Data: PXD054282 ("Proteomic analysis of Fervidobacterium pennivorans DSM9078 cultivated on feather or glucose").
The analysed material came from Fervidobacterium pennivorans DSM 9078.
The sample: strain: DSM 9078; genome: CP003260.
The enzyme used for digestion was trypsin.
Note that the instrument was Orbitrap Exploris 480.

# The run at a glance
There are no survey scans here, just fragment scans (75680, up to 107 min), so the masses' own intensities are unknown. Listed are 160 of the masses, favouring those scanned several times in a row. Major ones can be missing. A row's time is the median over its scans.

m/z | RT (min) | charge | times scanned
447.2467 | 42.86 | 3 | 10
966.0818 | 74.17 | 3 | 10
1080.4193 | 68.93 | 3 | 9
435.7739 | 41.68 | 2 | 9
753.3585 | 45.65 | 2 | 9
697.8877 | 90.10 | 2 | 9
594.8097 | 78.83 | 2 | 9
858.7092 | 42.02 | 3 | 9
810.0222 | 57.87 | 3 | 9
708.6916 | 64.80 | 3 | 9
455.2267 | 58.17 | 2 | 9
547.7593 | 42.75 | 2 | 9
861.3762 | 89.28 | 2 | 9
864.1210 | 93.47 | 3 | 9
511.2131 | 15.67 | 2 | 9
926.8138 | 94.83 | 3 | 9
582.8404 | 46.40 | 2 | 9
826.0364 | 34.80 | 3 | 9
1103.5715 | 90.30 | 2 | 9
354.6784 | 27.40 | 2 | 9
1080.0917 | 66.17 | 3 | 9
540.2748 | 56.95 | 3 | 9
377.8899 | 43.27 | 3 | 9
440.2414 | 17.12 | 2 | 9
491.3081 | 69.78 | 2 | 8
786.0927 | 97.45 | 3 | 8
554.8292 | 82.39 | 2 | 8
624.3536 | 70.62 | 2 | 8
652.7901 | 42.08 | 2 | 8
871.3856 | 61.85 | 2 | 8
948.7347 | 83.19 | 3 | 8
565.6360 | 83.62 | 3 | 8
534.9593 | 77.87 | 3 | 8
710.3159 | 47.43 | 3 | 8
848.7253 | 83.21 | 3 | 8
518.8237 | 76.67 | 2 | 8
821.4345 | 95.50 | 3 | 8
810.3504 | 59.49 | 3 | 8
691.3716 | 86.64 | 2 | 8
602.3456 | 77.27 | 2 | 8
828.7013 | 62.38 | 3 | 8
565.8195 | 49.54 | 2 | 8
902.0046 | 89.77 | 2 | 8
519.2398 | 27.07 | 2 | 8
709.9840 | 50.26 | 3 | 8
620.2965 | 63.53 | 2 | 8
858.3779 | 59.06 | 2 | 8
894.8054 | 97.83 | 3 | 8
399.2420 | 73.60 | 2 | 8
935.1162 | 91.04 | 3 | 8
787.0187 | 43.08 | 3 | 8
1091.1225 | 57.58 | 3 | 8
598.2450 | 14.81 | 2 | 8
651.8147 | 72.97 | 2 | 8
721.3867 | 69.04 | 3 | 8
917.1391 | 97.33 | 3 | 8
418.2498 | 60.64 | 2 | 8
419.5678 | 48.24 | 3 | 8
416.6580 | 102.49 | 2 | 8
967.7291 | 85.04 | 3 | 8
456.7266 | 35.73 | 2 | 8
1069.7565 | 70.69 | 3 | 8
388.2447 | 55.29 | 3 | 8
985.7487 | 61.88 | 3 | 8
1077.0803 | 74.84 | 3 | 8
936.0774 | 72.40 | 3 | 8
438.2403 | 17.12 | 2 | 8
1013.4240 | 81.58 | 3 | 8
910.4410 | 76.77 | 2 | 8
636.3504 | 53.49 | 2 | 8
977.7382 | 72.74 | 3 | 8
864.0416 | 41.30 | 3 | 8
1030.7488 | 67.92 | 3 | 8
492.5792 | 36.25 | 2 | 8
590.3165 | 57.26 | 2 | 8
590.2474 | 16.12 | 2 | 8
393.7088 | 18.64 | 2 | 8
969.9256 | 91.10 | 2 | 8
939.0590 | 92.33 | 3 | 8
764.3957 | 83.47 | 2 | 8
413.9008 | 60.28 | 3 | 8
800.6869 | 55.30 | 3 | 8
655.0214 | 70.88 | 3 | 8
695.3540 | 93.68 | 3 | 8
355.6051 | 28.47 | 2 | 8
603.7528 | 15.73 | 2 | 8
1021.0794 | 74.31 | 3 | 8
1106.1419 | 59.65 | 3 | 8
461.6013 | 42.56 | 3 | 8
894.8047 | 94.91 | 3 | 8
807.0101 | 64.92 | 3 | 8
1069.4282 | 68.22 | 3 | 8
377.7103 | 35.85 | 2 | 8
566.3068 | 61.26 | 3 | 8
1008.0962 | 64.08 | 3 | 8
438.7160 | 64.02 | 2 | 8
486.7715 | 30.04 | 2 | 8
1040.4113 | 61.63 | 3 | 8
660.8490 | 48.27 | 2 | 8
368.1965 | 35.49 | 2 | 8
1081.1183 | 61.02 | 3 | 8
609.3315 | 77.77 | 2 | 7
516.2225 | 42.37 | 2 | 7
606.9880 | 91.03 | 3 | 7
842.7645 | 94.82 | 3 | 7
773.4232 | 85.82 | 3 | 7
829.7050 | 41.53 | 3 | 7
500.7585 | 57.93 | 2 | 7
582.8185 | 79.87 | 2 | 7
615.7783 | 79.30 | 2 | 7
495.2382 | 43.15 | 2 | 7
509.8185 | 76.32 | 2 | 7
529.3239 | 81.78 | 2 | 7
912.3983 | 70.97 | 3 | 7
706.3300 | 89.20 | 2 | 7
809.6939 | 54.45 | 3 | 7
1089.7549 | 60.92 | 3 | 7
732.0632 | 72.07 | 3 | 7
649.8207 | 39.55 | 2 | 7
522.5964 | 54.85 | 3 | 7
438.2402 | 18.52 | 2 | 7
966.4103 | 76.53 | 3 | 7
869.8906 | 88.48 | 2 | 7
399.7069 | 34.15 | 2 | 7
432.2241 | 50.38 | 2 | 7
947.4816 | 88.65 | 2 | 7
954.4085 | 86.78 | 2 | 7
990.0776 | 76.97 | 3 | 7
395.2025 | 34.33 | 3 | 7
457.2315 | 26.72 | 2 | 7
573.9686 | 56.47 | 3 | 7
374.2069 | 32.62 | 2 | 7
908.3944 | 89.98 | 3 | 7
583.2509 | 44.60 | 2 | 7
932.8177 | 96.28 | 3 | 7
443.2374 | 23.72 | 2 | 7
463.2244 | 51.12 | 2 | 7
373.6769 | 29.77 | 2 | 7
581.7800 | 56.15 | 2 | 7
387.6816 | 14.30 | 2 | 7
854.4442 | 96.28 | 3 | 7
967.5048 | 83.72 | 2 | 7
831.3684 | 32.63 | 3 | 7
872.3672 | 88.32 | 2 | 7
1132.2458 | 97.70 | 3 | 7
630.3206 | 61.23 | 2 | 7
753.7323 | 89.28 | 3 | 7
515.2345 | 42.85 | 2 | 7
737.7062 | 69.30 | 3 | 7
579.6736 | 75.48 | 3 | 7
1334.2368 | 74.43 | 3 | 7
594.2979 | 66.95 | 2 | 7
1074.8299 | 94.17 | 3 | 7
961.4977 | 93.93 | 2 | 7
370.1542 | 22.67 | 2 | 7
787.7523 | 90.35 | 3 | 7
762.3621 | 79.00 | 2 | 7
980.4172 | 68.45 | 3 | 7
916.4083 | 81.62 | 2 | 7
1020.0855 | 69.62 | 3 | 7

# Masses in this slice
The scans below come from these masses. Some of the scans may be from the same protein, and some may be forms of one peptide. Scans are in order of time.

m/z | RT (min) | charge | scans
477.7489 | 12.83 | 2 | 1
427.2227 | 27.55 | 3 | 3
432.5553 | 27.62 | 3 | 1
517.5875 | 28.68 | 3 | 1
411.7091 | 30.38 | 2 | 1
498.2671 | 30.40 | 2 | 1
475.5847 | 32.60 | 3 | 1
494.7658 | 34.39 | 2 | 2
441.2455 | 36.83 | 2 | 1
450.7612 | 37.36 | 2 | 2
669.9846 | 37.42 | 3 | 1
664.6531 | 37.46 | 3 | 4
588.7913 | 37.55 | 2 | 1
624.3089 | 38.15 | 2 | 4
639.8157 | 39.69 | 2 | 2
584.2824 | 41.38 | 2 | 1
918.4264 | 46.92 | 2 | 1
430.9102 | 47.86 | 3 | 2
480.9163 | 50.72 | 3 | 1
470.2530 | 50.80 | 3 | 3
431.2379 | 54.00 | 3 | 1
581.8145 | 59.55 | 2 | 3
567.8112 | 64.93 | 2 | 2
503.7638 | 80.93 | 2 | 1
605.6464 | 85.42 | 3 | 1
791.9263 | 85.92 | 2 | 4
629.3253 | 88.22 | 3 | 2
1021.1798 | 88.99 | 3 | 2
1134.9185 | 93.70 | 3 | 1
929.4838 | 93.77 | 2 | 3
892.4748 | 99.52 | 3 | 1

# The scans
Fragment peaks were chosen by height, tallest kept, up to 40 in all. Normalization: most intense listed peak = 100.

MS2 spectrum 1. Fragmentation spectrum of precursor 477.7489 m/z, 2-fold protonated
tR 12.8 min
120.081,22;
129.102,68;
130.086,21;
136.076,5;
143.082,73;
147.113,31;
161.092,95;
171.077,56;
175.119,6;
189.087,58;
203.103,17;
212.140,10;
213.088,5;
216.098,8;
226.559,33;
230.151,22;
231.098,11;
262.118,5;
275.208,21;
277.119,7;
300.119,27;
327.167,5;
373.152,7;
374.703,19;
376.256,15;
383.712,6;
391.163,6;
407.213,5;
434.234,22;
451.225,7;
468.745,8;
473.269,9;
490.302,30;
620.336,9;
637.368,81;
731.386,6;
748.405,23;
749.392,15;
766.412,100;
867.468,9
Call: STEFNTKK
Confidence in the match: confident, 99%
From: Flagellin (Ferpe_1852, H9UEF9)
Assignments:
immonium F: 120.08
y1-H2O: 129.10
y1-NH3: 130.09
y1: 147.11
a2: 161.09
b2-H2O: 171.08
b2: 189.09
int TE-CO: 203.10
int TK-H2O: 212.14
int TE-H2O: 213.09
int NT: 216.10
int TK: 230.15
int TE: 231.10
int FN: 262.12
y2: 275.21
int EF: 277.12
b3-H2O: 300.12
int EFN-H2O: 373.15
y6-H2O++: 374.70
y3: 376.26
y6++: 383.71
int EFN: 391.16
y7++: 434.23
parent-H2O++: 468.75
y4-NH3: 473.27
y4: 490.30
y5-NH3: 620.34
y5: 637.37
y6-H2O: 748.41
y6-NH3: 749.39
y6: 766.41
y7: 867.47

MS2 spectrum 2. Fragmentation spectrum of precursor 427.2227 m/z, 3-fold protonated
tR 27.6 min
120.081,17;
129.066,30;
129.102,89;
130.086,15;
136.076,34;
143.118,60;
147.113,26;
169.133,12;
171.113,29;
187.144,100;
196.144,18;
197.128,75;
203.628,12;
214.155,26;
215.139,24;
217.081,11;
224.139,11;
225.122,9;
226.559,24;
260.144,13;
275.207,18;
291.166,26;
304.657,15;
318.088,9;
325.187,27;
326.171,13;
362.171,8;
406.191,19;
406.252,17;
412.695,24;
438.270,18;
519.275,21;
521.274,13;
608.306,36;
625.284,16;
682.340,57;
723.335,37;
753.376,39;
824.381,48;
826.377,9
Call: QITLTDSDMKK
Confidence in the match: confident, 99%
From: Flagellin (Ferpe_1852, H9UEF9)
Assignments:
y1-H2O: 129.10
y1-NH3: 130.09
y1: 147.11
y3++: 203.63
a2: 214.16
b2-H2O: 224.14
b2-NH3: 225.12
y2: 275.21
y5++: 304.66
b3-H2O: 325.19
b3-NH3: 326.17
y6++: 362.17
y3: 406.25
y7++: 412.70
b4-H2O: 438.27
y4: 521.27
y5: 608.31
y6: 723.34
y7: 824.38

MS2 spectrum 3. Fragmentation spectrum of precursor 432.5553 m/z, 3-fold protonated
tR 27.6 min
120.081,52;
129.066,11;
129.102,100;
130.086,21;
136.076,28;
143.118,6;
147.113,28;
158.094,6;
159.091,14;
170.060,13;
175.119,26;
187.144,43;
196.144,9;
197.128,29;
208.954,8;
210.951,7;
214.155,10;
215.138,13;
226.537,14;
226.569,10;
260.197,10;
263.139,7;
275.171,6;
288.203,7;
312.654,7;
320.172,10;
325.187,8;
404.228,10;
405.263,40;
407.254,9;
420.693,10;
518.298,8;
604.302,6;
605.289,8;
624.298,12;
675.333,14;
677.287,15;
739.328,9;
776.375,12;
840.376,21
Relative to scan 2, this peptide measures about 16.00 Da heavier. Recurring here: scan 2's y1. Shifted by that mass, divided by the ion's charge: that scan's y5 to 624.30, y5++ to 312.65, y6 to 739.33, y7 to 840.38, y7++ to 420.69.
Call: QITLTDSDM[Oxidation]KK
Confidence in the match: fairly confident, 90%
From: Flagellin (Ferpe_1852, H9UEF9)
Assignments:
y1-H2O: 129.10
y1-NH3: 130.09
y1: 147.11
a2: 214.16
y5++: 312.65
b3-H2O: 325.19
y7++: 420.69
y5: 624.30
y6-CH4SO: 675.33
y6: 739.33
y7-CH4SO: 776.38
y7: 840.38

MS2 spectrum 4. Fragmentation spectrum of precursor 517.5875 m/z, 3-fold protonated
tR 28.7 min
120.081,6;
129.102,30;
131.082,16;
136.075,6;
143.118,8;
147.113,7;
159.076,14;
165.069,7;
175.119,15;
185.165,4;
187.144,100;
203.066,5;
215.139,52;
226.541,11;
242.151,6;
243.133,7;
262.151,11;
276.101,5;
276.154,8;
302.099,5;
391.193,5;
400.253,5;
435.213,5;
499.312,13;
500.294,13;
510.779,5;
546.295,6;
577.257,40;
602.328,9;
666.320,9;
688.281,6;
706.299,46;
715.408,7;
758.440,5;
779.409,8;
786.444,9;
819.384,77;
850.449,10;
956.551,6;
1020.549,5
Call: ASDDAAGLAISEKM[Oxidation]R
Confidence in the match: fairly confident, 90%
From: Flagellin (Ferpe_1852, H9UEF9)
Assignments:
a2: 131.08
b2: 159.08
y1: 175.12
y9++: 510.78
y10++: 546.30
y5-CH4SO: 602.33
y5: 666.32
y6-CH4SO: 715.41
y6: 779.41
y7-CH4SO: 786.44
y7: 850.45
y9-CH4SO: 956.55
y9: 1020.55
Likely co-fragmented peptide: TLLEGEESR (2+, m/z 517.26): b2 215.14, y2 262.15, y3 391.19, y5 577.26, y6 706.30, y7 819.38

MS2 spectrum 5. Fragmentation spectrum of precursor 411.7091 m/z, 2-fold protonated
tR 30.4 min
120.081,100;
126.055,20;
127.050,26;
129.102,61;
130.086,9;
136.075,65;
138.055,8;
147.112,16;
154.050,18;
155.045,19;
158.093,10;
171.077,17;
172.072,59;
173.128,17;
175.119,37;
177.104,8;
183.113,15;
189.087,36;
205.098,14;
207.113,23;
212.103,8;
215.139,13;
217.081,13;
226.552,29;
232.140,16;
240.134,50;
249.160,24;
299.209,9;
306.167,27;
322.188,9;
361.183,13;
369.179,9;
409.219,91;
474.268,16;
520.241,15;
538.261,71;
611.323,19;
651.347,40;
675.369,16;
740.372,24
Call: GNLESFR
Confidence in the match: confident, 99%
From: Flagellin (Ferpe_1852, H9UEF9)
Assignments:
immonium F: 120.08
b2-NH3: 155.05
y1-NH3: 158.09
b2: 172.07
y1: 175.12
int ES-CO: 189.09
int ES: 217.08
y2: 322.19
y3: 409.22
y4: 538.26
y5: 651.35

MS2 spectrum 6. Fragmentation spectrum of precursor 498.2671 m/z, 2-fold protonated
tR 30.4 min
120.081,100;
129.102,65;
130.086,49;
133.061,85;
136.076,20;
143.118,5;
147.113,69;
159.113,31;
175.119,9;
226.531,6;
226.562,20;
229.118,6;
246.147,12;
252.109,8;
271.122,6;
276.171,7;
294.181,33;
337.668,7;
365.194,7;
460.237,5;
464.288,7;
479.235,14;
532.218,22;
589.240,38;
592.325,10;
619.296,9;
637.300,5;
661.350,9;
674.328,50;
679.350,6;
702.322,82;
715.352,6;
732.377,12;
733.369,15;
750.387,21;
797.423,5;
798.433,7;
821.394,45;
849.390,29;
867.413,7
Call: INHNLSALN
Confidence in the match: confident, 99%
From: Flagellin (Ferpe_1852, H9UEF9)
Assignments:
y1: 133.06
y2-NH3: 229.12
y2: 246.15
b3: 365.19
b4: 479.24
b5: 592.33
b6-H2O: 661.35
b6: 679.35
b7-H2O: 732.38
b7-NH3: 733.37
b7: 750.39

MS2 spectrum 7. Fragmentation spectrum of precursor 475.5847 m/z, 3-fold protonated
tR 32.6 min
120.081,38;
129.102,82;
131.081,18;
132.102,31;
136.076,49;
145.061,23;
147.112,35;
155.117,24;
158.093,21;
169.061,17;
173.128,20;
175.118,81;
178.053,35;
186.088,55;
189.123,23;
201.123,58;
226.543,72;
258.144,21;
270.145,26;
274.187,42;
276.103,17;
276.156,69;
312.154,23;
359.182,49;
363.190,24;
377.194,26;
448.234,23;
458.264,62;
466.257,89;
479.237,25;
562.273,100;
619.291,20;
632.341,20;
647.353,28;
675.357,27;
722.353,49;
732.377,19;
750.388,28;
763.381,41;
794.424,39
Against scan 6, the neutral mass is about 429.21 Da heavier. Recurring here: that scan's b4 and b7. Moved by the same mass: scan 6's y1 to 562.27 (y4 here), y2 to 675.36 (y5 here).
Call: INHNLSALNAW[Oxidation]R
Confidence in the match: fairly confident, 90%
From: Flagellin (Ferpe_1852, H9UEF9)
Assignments:
y1-NH3: 158.09
y1: 175.12
y2-H2O: 359.18
y2: 377.19
y3: 448.23
b4: 479.24
y4: 562.27
y5: 675.36
b7-H2O: 732.38
b7: 750.39

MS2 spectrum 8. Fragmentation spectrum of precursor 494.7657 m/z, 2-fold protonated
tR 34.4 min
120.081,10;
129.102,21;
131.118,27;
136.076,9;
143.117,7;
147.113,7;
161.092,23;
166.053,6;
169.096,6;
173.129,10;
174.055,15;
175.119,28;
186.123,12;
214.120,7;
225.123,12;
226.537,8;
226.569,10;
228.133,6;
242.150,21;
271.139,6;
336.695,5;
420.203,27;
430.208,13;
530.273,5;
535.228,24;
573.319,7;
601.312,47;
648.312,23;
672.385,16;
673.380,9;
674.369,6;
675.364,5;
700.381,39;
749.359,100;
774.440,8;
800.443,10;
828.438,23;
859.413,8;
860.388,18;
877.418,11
Call: MRELAVQAA
Confidence in the match: confident, 98%
From: Flagellin (Ferpe_1852, H9UEF9)
Assignments:
y2: 161.09
y3-H2O: 271.14
b4: 530.27
a5: 573.32
b5: 601.31
a6: 672.39
b6: 700.38
a7: 800.44
b7: 828.44

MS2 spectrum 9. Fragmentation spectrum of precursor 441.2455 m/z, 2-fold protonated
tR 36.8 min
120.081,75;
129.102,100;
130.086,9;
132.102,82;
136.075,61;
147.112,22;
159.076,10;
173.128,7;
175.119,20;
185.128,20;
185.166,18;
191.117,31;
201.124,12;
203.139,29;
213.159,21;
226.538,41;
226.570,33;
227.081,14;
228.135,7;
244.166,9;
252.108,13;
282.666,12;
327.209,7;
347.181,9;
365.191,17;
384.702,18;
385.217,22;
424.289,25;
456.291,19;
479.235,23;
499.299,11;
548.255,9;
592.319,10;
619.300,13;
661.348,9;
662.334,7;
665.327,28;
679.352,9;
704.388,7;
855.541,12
Relative to scan 6, this peptide measures about 114.04 Da lighter. Shared peaks include that scan's b3, b4, b5 and b6. Shifted by that mass: that scan's y2 to 132.10 (y1 here).
Call: INHNLSAL
Confidence in the match: confident, 99%
From: Flagellin (Ferpe_1852, H9UEF9)
Assignments:
y1: 132.10
y2-H2O: 185.13
y2: 203.14
b2: 228.14
b3-H2O: 347.18
b3: 365.19
y7++: 384.70
b4: 479.24
b5: 592.32
b6: 679.35

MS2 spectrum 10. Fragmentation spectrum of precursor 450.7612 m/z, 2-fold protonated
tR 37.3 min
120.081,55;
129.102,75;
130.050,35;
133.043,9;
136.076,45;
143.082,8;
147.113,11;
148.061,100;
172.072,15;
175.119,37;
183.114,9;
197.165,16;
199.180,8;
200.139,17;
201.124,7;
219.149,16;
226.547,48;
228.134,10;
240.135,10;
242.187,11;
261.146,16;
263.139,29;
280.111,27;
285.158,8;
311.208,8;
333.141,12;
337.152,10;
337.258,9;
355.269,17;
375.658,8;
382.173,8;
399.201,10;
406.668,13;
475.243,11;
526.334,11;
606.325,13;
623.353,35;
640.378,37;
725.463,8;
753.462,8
Call: KLLNGNLE
Confidence in the match: confident, 99%
From: Flagellin (Ferpe_1852, H9UEF9)
Assignments:
y1-H2O: 130.05
y1: 148.06
b2: 242.19
y2: 261.15
int LNG: 285.16
b3-H2O: 337.26
b3: 355.27
int LNGN: 399.20
b5: 526.33
b6-NH3: 623.35
b6: 640.38
a7: 725.46
b7: 753.46

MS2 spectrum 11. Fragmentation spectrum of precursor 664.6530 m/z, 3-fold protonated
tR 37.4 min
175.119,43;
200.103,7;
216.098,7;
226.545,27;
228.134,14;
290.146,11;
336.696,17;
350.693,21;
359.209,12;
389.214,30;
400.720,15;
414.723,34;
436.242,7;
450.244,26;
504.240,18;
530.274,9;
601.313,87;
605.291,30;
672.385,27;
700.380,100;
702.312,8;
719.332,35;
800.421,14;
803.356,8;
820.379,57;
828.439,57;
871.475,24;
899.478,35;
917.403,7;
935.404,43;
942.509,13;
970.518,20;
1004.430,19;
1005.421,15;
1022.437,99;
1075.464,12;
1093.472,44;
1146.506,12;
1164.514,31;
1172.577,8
Compared with scan 8, this peptide measures about 1003.42 Da heavier. The peaks in common include that scan's b4, b5, b6 and b7. Shifted by that mass: scan 8's y2 to 1164.51 (y11 here).
Call: MRELAVQAASDTNTDVDR
Confidence in the match: confident, 99%
From: Flagellin (Ferpe_1852, H9UEF9)
Assignments:
y1: 175.12
int QA: 200.10
int TN: 216.10
int VQ: 228.13
y2: 290.15
b6++: 350.69
y3: 389.21
b7++: 414.72
b8++: 450.24
y4: 504.24
b4: 530.27
b5: 601.31
y5: 605.29
a6: 672.39
b6: 700.38
y6-NH3: 702.31
y6: 719.33
y7-NH3: 803.36
y7: 820.38
b7: 828.44
a8: 871.48
b8: 899.48
y8-H2O: 917.40
y8: 935.40
b9: 970.52
y9-H2O: 1004.43
y9-NH3: 1005.42
y9: 1022.44
y10-H2O: 1075.46
y10: 1093.47
y11-H2O: 1146.51
y11: 1164.51
b11: 1172.58

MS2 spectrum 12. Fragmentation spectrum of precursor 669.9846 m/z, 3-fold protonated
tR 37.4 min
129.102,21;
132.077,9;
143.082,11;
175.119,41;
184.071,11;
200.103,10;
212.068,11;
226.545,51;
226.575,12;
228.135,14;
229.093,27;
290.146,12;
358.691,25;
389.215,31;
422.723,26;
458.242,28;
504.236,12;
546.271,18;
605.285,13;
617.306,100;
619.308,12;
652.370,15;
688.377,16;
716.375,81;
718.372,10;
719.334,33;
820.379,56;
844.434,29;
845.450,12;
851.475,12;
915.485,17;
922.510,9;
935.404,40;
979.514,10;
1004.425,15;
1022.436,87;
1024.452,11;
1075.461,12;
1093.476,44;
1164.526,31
Against scan 11, the neutral mass is about 15.99 Da heavier. Shared peaks include scan 11's y4, y5, y6, y7, y8, y9, y10 and y11. Moved by the same mass, divided by the ion's charge: that scan's b4 to 546.27, b5 to 617.31, b6 to 716.38, b6++ to 358.69, b7 to 844.43.
Call: M[Oxidation]RELAVQAASDTNTDVDR
Confidence in the match: confident, 99%
From: Flagellin (Ferpe_1852, H9UEF9)
Assignments:
int AA: 143.08
y1: 175.12
int QA: 200.10
int VQ: 228.14
y2: 290.15
b6++: 358.69
y3: 389.22
b7++: 422.72
b8++: 458.24
y4: 504.24
b4: 546.27
y5: 605.29
b5: 617.31
a6: 688.38
b6: 716.38
y6: 719.33
y7: 820.38
b7: 844.43
b8-CH4SO: 851.48
b9-CH4SO: 922.51
y8: 935.40
y9-H2O: 1004.43
y9: 1022.44
y10-H2O: 1075.46
y10: 1093.48
y11: 1164.53

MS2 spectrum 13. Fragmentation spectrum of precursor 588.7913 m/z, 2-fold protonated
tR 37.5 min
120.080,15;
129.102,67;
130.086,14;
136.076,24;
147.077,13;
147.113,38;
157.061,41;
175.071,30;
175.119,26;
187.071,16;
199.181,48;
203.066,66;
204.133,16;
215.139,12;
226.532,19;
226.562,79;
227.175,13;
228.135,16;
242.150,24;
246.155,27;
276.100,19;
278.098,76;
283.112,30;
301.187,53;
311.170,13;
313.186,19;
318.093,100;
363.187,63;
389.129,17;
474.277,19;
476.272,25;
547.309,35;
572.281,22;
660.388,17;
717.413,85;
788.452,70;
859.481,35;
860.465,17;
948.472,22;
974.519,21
Call: SDDAAGLAISEK
Confidence in the match: confident, 99%
From: Flagellin (Ferpe_1852, H9UEF9)
Assignments:
y1-H2O: 129.10
y1-NH3: 130.09
y1: 147.11
a2: 175.07
int DA: 187.07
b2: 203.07
int AGL: 242.15
int AAGL: 313.19
b3: 318.09
y3: 363.19
b4: 389.13
y4: 476.27
y5: 547.31
y6: 660.39
y7: 717.41
y8: 788.45
y9: 859.48
y10: 974.52

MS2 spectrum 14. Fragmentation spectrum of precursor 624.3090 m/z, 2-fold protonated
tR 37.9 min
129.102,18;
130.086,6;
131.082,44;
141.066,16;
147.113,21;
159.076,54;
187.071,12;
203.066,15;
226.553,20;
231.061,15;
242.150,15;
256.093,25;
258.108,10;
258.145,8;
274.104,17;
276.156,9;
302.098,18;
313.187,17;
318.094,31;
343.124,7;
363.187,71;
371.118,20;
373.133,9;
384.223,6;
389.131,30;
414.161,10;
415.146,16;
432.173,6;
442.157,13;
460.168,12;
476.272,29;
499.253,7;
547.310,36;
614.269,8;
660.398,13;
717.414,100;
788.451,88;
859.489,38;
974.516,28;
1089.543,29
Relative to scan 13, the neutral mass is about 71.04 Da heavier. Shared peaks include that scan's y3, y4, y5, y6, y7, y8, y9 and y10. Moved by the same mass: scan 13's b2 to 274.10 (b3 here), b3 to 389.13 (b4 here), b4 to 460.17 (b5 here).
Call: ASDDAAGLAISEK
Confidence in the match: confident, 99%
From: Flagellin (Ferpe_1852, H9UEF9)
Assignments:
y1-H2O: 129.10
y1-NH3: 130.09
a2: 131.08
b2-H2O: 141.07
y1: 147.11
b2: 159.08
int DA: 187.07
int SD: 203.07
int DD: 231.06
int AGL: 242.15
b3-H2O: 256.09
int DAA: 258.11
y2-H2O: 258.15
b3: 274.10
y2: 276.16
int DDA: 302.10
int AAGL: 313.19
int SDD: 318.09
y3: 363.19
b4-H2O: 371.12
int DDAA: 373.13
b4: 389.13
a5: 432.17
b5-H2O: 442.16
b5: 460.17
y4: 476.27
y5: 547.31
y6: 660.40
y7: 717.41
y8: 788.45
y9: 859.49
y10: 974.52
y11: 1089.54

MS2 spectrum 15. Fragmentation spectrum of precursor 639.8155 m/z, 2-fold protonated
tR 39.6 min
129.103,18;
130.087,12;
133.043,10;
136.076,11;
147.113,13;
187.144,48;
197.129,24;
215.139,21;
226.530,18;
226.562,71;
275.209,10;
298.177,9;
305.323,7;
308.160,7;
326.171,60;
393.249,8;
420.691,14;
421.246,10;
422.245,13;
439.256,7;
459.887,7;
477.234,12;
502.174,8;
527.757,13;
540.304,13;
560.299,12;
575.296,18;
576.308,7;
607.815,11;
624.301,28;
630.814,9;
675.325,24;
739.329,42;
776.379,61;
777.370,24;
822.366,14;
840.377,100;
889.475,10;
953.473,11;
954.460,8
Compared with scan 3, the neutral mass is about 17.03 Da lighter. Recurring here: that scan's y1, y5, y6, y7 and y7++.
Call: [Gln->pyro-Glu]-QITLTDSDM[Oxidation]KK
Confidence in the match: confident, 99%
From: Flagellin (Ferpe_1852, H9UEF9)
Assignments:
y1-H2O: 129.10
y1-NH3: 130.09
y1: 147.11
int IT-CO: 187.14
a2: 197.13
int IT: 215.14
y2: 275.21
a3: 298.18
b3-H2O: 308.16
b3: 326.17
y7++: 420.69
b4-H2O: 421.25
y3: 422.25
b4: 439.26
y8++: 477.23
y9++: 527.76
b5: 540.30
y10-H2O++: 575.30
parent-CH4SO++: 607.82
y5: 624.30
parent-H2O++: 630.81
y6: 739.33
y7-CH4SO: 776.38
y7-H2O: 822.37
y7: 840.38

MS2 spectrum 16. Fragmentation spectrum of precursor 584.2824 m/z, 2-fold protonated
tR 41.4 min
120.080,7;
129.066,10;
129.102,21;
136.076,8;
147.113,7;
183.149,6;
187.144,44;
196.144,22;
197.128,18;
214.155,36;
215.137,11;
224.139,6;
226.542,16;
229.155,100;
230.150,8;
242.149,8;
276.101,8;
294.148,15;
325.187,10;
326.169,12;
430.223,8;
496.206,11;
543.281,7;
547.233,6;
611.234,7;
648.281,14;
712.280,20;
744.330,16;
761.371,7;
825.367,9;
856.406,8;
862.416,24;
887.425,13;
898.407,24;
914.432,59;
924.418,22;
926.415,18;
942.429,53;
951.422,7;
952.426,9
Against scan 3, this peptide measures about 128.09 Da lighter. The peaks in common include that scan's y1. Shifted by that mass: that scan's y5 to 496.21 (y4 here), y6 to 611.23 (y5 here), y7 to 712.28 (y6 here).
Call: QITLTDSDM[Oxidation]K
Confidence in the match: confident, 99%
From: Flagellin (Ferpe_1852, H9UEF9)
Assignments:
y1-H2O: 129.10
y1: 147.11
a2: 214.16
b2-H2O: 224.14
y2-CH4SO: 230.15
b2: 242.15
y2: 294.15
b3-H2O: 325.19
b3-NH3: 326.17
y4: 496.21
y5-CH4SO: 547.23
y5: 611.23
y6-CH4SO: 648.28
y6: 712.28
y7-CH4SO: 761.37
y7: 825.37
b8-H2O: 856.41
y8-CH4SO: 862.42
y8: 926.42

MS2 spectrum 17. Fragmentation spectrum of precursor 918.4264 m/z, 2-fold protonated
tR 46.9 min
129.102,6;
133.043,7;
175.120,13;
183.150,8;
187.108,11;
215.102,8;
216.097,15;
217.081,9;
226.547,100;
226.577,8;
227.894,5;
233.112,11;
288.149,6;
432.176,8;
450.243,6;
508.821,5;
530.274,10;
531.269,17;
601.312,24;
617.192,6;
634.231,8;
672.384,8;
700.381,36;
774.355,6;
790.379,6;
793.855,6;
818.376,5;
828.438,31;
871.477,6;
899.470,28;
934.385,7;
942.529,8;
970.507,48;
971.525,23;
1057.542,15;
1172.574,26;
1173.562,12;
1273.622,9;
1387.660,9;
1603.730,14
Against scan 11, the neutral mass is about 156.10 Da lighter. Shared peaks include scan 11's b4, b5, b6, b7, b8, b8++, b9 and b11. Moved by the same mass: that scan's y3 to 233.11 (y2 here).
Call: MRELAVQAASDTNTDVD
Confidence in the match: confident, 99%
From: Flagellin (Ferpe_1852, H9UEF9)
Assignments:
y2-H2O: 215.10
int TN: 216.10
int DT: 217.08
y2: 233.11
b2: 288.15
b8++: 450.24
b4: 530.27
b5: 601.31
a6: 672.38
b6: 700.38
b15-NH3++: 793.86
b7: 828.44
a8: 871.48
b8: 899.47
b9: 970.51
b10: 1057.54
b11: 1172.57
b12: 1273.62
b13: 1387.66
b15: 1603.73

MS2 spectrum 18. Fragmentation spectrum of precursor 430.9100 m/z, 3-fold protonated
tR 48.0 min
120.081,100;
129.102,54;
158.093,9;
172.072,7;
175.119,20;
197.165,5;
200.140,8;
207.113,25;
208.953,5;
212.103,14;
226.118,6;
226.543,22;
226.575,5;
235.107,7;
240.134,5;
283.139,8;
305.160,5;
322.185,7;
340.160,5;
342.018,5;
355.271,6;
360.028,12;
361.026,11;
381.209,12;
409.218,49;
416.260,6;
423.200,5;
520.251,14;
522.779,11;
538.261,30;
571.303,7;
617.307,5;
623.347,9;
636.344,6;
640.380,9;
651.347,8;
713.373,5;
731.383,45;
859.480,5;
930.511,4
Compared with scan 10, the neutral mass is about 390.20 Da heavier. The peaks in common include that scan's b3 and b6. Moved by the same mass: scan 10's y1 to 538.26 (y4 here), y2 to 651.35 (y5 here).
Call: KLLNGNLESFR
Confidence in the match: confident, 99%
From: Flagellin (Ferpe_1852, H9UEF9)
Assignments:
immonium F: 120.08
y1-NH3: 158.09
int NG: 172.07
y1: 175.12
int SF-CO: 207.11
int SF: 235.11
y2-NH3: 305.16
y2: 322.19
b3: 355.27
y3: 409.22
y4-H2O: 520.25
y4: 538.26
b6-NH3: 623.35
b6: 640.38
y5: 651.35

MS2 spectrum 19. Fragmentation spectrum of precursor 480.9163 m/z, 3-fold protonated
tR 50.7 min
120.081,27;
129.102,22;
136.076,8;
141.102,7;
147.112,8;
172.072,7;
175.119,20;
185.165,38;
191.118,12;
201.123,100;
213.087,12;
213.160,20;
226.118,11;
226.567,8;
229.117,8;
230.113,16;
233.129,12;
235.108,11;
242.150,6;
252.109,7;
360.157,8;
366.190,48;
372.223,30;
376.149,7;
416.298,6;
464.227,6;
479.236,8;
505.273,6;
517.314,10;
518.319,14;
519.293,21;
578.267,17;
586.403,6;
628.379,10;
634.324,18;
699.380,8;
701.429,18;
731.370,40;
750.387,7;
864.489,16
Call: INHNLSALNAW[Dioxidation]R
Confidence in the match: tentative, 40%
From: Flagellin (Ferpe_1852, H9UEF9), if the peptide is right
Assignments:
y1: 175.12
y3: 464.23
b4: 479.24
y4: 578.27
b7: 750.39

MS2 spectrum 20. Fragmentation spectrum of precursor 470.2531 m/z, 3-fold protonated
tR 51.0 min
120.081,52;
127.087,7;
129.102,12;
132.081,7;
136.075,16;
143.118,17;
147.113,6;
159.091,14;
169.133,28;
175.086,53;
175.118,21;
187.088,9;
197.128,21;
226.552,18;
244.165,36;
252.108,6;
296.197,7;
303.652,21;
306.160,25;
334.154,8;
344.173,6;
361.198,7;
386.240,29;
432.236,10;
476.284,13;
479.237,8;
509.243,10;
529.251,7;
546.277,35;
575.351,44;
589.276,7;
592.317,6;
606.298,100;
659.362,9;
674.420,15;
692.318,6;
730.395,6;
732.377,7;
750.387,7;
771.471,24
Compared with scan 7, the neutral mass is about 15.99 Da lighter. The peaks in common include that scan's b4, b7 and y1. Shifted by that mass: that scan's y2 to 361.20, y3 to 432.24, y4 to 546.28, y5 to 659.36.
Call: INHNLSALNAWR
Confidence in the match: confident, 99%
From: Flagellin (Ferpe_1852, H9UEF9)
Assignments:
immonium W: 159.09
y1: 175.12
y2-NH3: 344.17
y2: 361.20
y3: 432.24
b4: 479.24
y4-NH3: 529.25
y4: 546.28
b5: 592.32
y5: 659.36
y6: 730.40
b7-H2O: 732.38
b7: 750.39

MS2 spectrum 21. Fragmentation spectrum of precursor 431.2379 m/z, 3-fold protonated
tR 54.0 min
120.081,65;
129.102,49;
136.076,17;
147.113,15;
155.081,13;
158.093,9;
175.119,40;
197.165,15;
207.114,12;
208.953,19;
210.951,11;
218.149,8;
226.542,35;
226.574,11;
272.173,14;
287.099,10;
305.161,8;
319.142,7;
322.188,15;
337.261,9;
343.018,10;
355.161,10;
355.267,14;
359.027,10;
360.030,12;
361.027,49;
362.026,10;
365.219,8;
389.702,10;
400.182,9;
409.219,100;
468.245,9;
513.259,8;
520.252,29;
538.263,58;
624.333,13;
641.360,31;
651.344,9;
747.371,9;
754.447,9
Against scan 18, this peptide measures about 0.98 Da heavier. Shared peaks include scan 18's b3, y1, y2, y3, y4 and y5. Moved by the same mass: that scan's b6 to 641.36.
Call: KLLN[Deamidated]GNLESFR
Confidence in the match: leaning, 80%
Competing matches: KLLNGN[Deamidated]LESFR (doubtful, 15%)
Positional isomers that this scan does not fully resolve.
From: Flagellin (Ferpe_1852, H9UEF9)
Assignments for the first candidate:
immonium F: 120.08
y1-NH3: 158.09
y1: 175.12
int N[Deamidated]GN: 287.10
y2-NH3: 305.16
y2: 322.19
b3-H2O: 337.26
b3: 355.27
int LN[Deamidated]GN: 400.18
y3: 409.22
y4-H2O: 520.25
y4: 538.26
b6-NH3: 624.33
b6: 641.36
y5: 651.34
y6-H2O: 747.37
b7: 754.45

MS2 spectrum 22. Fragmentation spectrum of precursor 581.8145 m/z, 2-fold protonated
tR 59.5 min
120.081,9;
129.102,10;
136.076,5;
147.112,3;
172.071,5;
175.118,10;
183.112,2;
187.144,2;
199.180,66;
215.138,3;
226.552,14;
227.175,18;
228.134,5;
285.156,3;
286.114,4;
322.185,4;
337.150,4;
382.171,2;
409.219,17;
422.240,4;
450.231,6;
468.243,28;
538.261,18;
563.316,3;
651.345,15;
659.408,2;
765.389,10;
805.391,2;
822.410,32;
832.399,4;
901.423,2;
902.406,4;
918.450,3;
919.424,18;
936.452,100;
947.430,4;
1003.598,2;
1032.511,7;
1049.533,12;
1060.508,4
Relative to scan 18, this peptide measures about 128.09 Da lighter. The peaks in common include scan 18's y1, y2, y3, y4 and y5. Moved by the same mass: scan 18's b3 to 227.18 (b2 here).
Call: LLNGNLESFR
Confidence in the match: confident, 99%
From: Flagellin (Ferpe_1852, H9UEF9)
Assignments:
immonium F: 120.08
int NG: 172.07
y1: 175.12
a2: 199.18
b2: 227.18
int LN: 228.13
int LNG: 285.16
int NGN: 286.11
y2: 322.19
y3: 409.22
y4: 538.26
y5: 651.35
y6: 765.39
y7: 822.41
y8-H2O: 918.45
y8-NH3: 919.42
y8: 936.45
y9-NH3: 1032.51
y9: 1049.53

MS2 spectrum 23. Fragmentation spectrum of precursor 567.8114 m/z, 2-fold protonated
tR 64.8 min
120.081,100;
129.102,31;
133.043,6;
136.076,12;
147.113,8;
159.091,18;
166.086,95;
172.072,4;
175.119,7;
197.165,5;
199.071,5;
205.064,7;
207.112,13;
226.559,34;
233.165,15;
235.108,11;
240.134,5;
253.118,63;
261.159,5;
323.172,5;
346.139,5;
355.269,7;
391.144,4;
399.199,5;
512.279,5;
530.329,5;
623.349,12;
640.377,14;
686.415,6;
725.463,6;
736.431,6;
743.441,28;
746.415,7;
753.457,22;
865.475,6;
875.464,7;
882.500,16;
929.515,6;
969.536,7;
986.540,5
Against scan 18, the neutral mass is about 156.10 Da lighter. Shared peaks include that scan's b3 and b6. Moved by the same mass: scan 18's y2 to 166.09 (y1 here), y3 to 253.12 (y2 here).
Call: KLLNGNLESF
Confidence in the match: confident, 99%
From: Flagellin (Ferpe_1852, H9UEF9)
Assignments:
immonium F: 120.08
y1: 166.09
int NG: 172.07
y2-H2O: 235.11
y2: 253.12
b3: 355.27
int LNGN: 399.20
b6-NH3: 623.35
b6: 640.38
a7: 725.46
b7-NH3: 736.43
b7: 753.46
b8-NH3: 865.48
b8: 882.50
b9: 969.54

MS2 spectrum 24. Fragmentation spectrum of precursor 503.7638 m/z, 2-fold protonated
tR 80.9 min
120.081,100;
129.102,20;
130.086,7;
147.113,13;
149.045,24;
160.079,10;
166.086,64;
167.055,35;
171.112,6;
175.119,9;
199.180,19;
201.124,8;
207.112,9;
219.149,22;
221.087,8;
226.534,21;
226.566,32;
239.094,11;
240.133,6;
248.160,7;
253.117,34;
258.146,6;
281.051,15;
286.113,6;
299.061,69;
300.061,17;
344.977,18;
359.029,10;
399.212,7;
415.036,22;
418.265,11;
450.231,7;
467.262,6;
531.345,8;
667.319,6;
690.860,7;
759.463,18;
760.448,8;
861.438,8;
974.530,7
Call: LLNGNLESF
Confidence in the match: tentative, 40%
From: Flagellin (Ferpe_1852, H9UEF9), if the peptide is right
Assignments:
immonium F: 120.08
y1: 166.09
a2: 199.18
y2: 253.12
int NGN: 286.11

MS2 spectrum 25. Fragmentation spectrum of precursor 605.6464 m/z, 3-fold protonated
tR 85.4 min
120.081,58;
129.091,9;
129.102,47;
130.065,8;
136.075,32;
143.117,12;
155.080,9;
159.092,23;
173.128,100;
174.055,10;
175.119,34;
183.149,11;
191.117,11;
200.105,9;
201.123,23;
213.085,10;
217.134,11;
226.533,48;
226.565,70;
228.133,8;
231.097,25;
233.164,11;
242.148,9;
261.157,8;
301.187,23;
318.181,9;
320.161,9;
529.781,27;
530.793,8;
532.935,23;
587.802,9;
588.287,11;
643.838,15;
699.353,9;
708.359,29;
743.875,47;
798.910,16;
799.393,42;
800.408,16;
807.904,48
Call: SIQAELDQLREEIDR
Confidence in the match: fairly confident, 90%
From: Flagellin (Ferpe_1852, H9UEF9)
Assignments:
a2: 173.13
y1: 175.12
int QA: 200.11
b2: 201.12
int IQ: 242.15
a3: 301.19
y8++: 529.78
y10++: 643.84
y11-H2O++: 699.35
y11++: 708.36
y12++: 743.88
y13-H2O++: 798.91
y13++: 807.90

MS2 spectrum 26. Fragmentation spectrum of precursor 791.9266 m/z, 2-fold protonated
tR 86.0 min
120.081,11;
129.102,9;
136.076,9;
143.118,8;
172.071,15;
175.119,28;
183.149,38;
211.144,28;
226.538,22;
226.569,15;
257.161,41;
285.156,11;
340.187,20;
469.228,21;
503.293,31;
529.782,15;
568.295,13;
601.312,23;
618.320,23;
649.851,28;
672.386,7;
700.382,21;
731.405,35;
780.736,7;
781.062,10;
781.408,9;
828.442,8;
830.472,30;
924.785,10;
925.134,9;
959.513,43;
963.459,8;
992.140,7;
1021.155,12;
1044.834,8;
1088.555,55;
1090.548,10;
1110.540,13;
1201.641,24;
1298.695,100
Call: GGGLPLEEVIDTGVAR
Confidence in the match: confident, 99%
From: Flagellin (Ferpe_1852, H9UEF9)
Assignments:
b3: 172.07
y1: 175.12
int LP-CO: 183.15
int LP: 211.14
a4: 257.16
b4: 285.16
int PLE: 340.19
int PLEE: 469.23
y5: 503.29
int PLEEV: 568.30
y6: 618.32
y12++: 649.85
y7: 731.41
y8: 830.47
y9: 959.51
y10: 1088.56
y11: 1201.64
y12: 1298.70

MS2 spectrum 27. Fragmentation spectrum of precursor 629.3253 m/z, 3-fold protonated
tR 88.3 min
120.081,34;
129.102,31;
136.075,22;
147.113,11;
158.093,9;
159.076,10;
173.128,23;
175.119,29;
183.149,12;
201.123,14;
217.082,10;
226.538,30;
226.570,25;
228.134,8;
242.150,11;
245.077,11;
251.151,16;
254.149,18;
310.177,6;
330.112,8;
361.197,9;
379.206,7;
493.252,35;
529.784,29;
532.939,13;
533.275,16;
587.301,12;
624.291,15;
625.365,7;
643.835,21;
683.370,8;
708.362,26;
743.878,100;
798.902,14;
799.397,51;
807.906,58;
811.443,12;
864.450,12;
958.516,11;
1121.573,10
Relative to scan 25, the neutral mass is about 71.04 Da heavier. Recurring here: scan 25's y1, y8++, y10++, y11++, y12++ and y13++.
Call: ASIQAELDQLREEIDR
Confidence in the match: confident, 99%
From: Flagellin (Ferpe_1852, H9UEF9)
Assignments:
y1-NH3: 158.09
b2: 159.08
int SI-CO: 173.13
y1: 175.12
int SI: 201.12
int IQ: 242.15
b3-H2O: 254.15
y8++: 529.78
y9++: 587.30
y10++: 643.84
y11++: 708.36
y12++: 743.88
y13++: 807.91
y14++: 864.45

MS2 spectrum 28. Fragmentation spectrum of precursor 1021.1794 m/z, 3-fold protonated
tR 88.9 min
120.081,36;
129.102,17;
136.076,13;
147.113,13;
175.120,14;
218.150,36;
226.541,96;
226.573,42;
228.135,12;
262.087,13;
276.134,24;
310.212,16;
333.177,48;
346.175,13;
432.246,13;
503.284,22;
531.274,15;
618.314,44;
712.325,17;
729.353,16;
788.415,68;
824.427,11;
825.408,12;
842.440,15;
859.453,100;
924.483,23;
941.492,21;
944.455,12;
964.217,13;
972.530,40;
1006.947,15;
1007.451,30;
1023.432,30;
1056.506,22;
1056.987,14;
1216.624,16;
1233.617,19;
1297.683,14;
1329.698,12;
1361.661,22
Call: INTTGNQLVFQIGANEGANM[Oxidation]IAGIDAVDAK
Confidence in the match: confident, 99%
From: Flagellin (Ferpe_1852, H9UEF9)
Assignments:
immonium F: 120.08
y1-H2O: 129.10
y1: 147.11
y2: 218.15
b2: 228.14
int NM[Oxidation]: 262.09
int FQ: 276.13
y3: 333.18
y4: 432.25
y5: 503.28
y6: 618.31
b7-NH3: 712.33
b7: 729.35
y8: 788.42
b8-H2O: 824.43
b8-NH3: 825.41
b8: 842.44
y9: 859.45
b9-NH3: 924.48
y10: 972.53
b11: 1216.62
y12: 1233.62
y14-CH4SO: 1297.68
y14: 1361.66

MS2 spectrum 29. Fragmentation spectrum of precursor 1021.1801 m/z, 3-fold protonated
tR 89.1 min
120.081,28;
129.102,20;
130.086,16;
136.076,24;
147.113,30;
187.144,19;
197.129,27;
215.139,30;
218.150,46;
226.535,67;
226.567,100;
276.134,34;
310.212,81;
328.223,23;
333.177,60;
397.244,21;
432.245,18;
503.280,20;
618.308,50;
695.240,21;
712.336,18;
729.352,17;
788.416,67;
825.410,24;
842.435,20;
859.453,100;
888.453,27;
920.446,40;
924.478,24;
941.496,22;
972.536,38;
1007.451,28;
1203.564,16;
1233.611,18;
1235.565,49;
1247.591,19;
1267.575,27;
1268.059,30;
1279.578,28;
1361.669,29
Same precursor as scan 28 and at about the same time. The peaks in common include that scan's y4, y5, y6, y8, y9, y10, y12 and y14.
Call: INTTGNQLVFQIGANEGANM[Oxidation]IAGIDAVDAK
Confidence in the match: fairly confident, 90%
From: Flagellin (Ferpe_1852, H9UEF9)
Assignments:
immonium F: 120.08
y1-H2O: 129.10
y1-NH3: 130.09
y1: 147.11
y2: 218.15
int FQ: 276.13
y3: 333.18
y4: 432.25
y5: 503.28
y6: 618.31
b7: 729.35
y8: 788.42
b8-NH3: 825.41
b8: 842.44
y9: 859.45
b9-NH3: 924.48
b9: 941.50
y10: 972.54
y12: 1233.61
y14: 1361.67

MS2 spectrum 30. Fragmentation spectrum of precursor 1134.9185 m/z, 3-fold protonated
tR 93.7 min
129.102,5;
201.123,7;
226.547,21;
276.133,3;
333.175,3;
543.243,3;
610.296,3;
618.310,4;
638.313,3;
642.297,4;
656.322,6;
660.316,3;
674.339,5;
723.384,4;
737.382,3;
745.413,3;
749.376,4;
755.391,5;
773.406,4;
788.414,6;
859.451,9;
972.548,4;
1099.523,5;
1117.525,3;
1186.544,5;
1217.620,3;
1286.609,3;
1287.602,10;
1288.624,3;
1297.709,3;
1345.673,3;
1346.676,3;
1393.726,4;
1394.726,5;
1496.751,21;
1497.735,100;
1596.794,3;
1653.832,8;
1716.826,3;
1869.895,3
Call: VEKINTTGNQLVFQIGANEGANMIAGIDAVDAK picked at isotope +1
Confidence in the match: fairly confident, 90%
From: Flagellin (Ferpe_1852, H9UEF9)
Assignments:
y1-H2O: 129.10
a2: 201.12
y3: 333.18
y6: 618.31
y8: 788.41
y9: 859.45
y12: 1217.62
b12: 1297.71
y14: 1345.67
y14 13C: 1346.68
y18: 1716.83

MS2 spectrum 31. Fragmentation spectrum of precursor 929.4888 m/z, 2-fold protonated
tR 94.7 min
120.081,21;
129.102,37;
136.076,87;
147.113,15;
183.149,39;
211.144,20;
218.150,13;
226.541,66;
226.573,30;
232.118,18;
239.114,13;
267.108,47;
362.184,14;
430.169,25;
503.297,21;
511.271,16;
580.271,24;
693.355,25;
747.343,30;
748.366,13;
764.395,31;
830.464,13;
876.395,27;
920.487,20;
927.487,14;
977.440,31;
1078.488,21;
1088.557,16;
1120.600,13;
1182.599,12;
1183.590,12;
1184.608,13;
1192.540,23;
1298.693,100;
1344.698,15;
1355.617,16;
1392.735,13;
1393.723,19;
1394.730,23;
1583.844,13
Against scan 26, this peptide measures about 275.12 Da heavier. Shared peaks include scan 26's y5, y8, y10 and y12.
Call: QFGGGLPLEEVIDTGVAR
Confidence in the match: tentative, 60%
From: Flagellin (Ferpe_1852, H9UEF9), if the peptide is right
Assignments:
immonium F: 120.08
b5-NH3: 430.17
y5: 503.30
y8: 830.46
parent-H2O++: 920.49
y10: 1088.56
y11-NH3: 1184.61
y12: 1298.69
y13-NH3: 1394.73

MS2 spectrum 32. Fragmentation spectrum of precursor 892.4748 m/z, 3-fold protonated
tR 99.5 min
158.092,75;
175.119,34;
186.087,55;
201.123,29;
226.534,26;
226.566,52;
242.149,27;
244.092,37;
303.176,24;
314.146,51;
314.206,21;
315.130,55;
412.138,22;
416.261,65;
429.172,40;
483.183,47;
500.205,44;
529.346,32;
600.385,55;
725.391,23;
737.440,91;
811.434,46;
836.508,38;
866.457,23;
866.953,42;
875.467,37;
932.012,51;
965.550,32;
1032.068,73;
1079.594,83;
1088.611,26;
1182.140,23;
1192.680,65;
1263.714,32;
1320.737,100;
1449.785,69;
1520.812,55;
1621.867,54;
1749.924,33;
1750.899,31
Call: NAQDAISLIQTAEGALNEVHAILQR
Confidence in the match: confident, 99%
From: Flagellin (Ferpe_1852, H9UEF9)
Assignments:
a2: 158.09
y1: 175.12
b2: 186.09
int IS: 201.12
int IQ: 242.15
int QD: 244.09
y2: 303.18
b3: 314.15
int ISL: 314.21
int AQD: 315.13
y3: 416.26
b4: 429.17
b5-NH3: 483.18
b5: 500.21
y4: 529.35
y5: 600.39
y13++: 725.39
y6: 737.44
y15++: 811.43
y7: 836.51
y16-H2O++: 866.46
y16-NH3++: 866.95
y16++: 875.47
y17++: 932.01
y8: 965.55
y19++: 1032.07
y9: 1079.59
y20++: 1088.61
y10: 1192.68
y11: 1263.71
y12: 1320.74
y13: 1449.79
y14: 1520.81
y15: 1621.87
y16: 1749.92

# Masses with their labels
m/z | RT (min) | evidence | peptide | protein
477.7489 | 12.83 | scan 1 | STEFNTKK | Flagellin (H9UEF9)
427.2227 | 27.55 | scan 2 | QITLTDSDMKK | Flagellin (H9UEF9)
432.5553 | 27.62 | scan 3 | QITLTDSDM[Oxidation]KK | Flagellin (H9UEF9)
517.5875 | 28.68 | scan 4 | ASDDAAGLAISEKM[Oxidation]R | Flagellin (H9UEF9)
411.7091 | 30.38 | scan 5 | GNLESFR | Flagellin (H9UEF9)
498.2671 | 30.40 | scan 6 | INHNLSALN | Flagellin (H9UEF9)
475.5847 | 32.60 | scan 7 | INHNLSALNAW[Oxidation]R | Flagellin (H9UEF9)
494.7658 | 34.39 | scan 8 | MRELAVQAA | Flagellin (H9UEF9)
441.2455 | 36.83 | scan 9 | INHNLSAL | Flagellin (H9UEF9)
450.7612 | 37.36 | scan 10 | KLLNGNLE | Flagellin (H9UEF9)
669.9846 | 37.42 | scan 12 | M[Oxidation]RELAVQAASDTNTDVDR | Flagellin (H9UEF9)
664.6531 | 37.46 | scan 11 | MRELAVQAASDTNTDVDR | Flagellin (H9UEF9)
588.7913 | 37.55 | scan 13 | SDDAAGLAISEK | Flagellin (H9UEF9)
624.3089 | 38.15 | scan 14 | ASDDAAGLAISEK | Flagellin (H9UEF9)
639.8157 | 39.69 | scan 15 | [Gln->pyro-Glu]-QITLTDSDM[Oxidation]KK | Flagellin (H9UEF9)
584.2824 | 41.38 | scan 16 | QITLTDSDM[Oxidation]K | Flagellin (H9UEF9)
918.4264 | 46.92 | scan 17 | MRELAVQAASDTNTDVD | Flagellin (H9UEF9)
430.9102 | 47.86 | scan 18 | KLLNGNLESFR | Flagellin (H9UEF9)
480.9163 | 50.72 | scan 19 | INHNLSALNAW[Dioxidation]R (only a guess) | Flagellin (H9UEF9), if the peptide is right
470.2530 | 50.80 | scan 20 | INHNLSALNAWR | Flagellin (H9UEF9)
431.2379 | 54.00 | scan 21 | KLLN[Deamidated]GNLESFR (site uncertain) | Flagellin (H9UEF9)
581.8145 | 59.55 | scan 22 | LLNGNLESFR | Flagellin (H9UEF9)
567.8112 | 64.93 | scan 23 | KLLNGNLESF | Flagellin (H9UEF9)
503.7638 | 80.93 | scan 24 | LLNGNLESF (only a guess) | Flagellin (H9UEF9), if the peptide is right
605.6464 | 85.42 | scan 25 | SIQAELDQLREEIDR | Flagellin (H9UEF9)
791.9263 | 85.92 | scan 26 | GGGLPLEEVIDTGVAR | Flagellin (H9UEF9)
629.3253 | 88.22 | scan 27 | ASIQAELDQLREEIDR | Flagellin (H9UEF9)
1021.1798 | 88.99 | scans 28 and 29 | INTTGNQLVFQIGANEGANM[Oxidation]IAGIDAVDAK | Flagellin (H9UEF9)
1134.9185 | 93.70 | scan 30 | VEKINTTGNQLVFQIGANEGANMIAGIDAVDAK picked at isotope +1 | Flagellin (H9UEF9)
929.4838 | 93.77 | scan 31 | QFGGGLPLEEVIDTGVAR (uncertain) | Flagellin (H9UEF9), if the peptide is right
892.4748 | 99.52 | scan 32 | NAQDAISLIQTAEGALNEVHAILQR | Flagellin (H9UEF9)

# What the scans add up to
- Scans 1, 2, 3, 4, 5, 6, 7, 8, 9, 10, 11, 12, 13, 14, 15, 16, 17, 18, 20, 21, 22, 23, 25, 26, 27, 28, 29, 30 and 32: 23 peptides of Flagellin (Ferpe_1852, H9UEF9). These scans cover residues 3-25, 39-53, 65-123, 127-144 and 234-282 of its 390 residues. Scans 19, 24 and 31 may belong here too.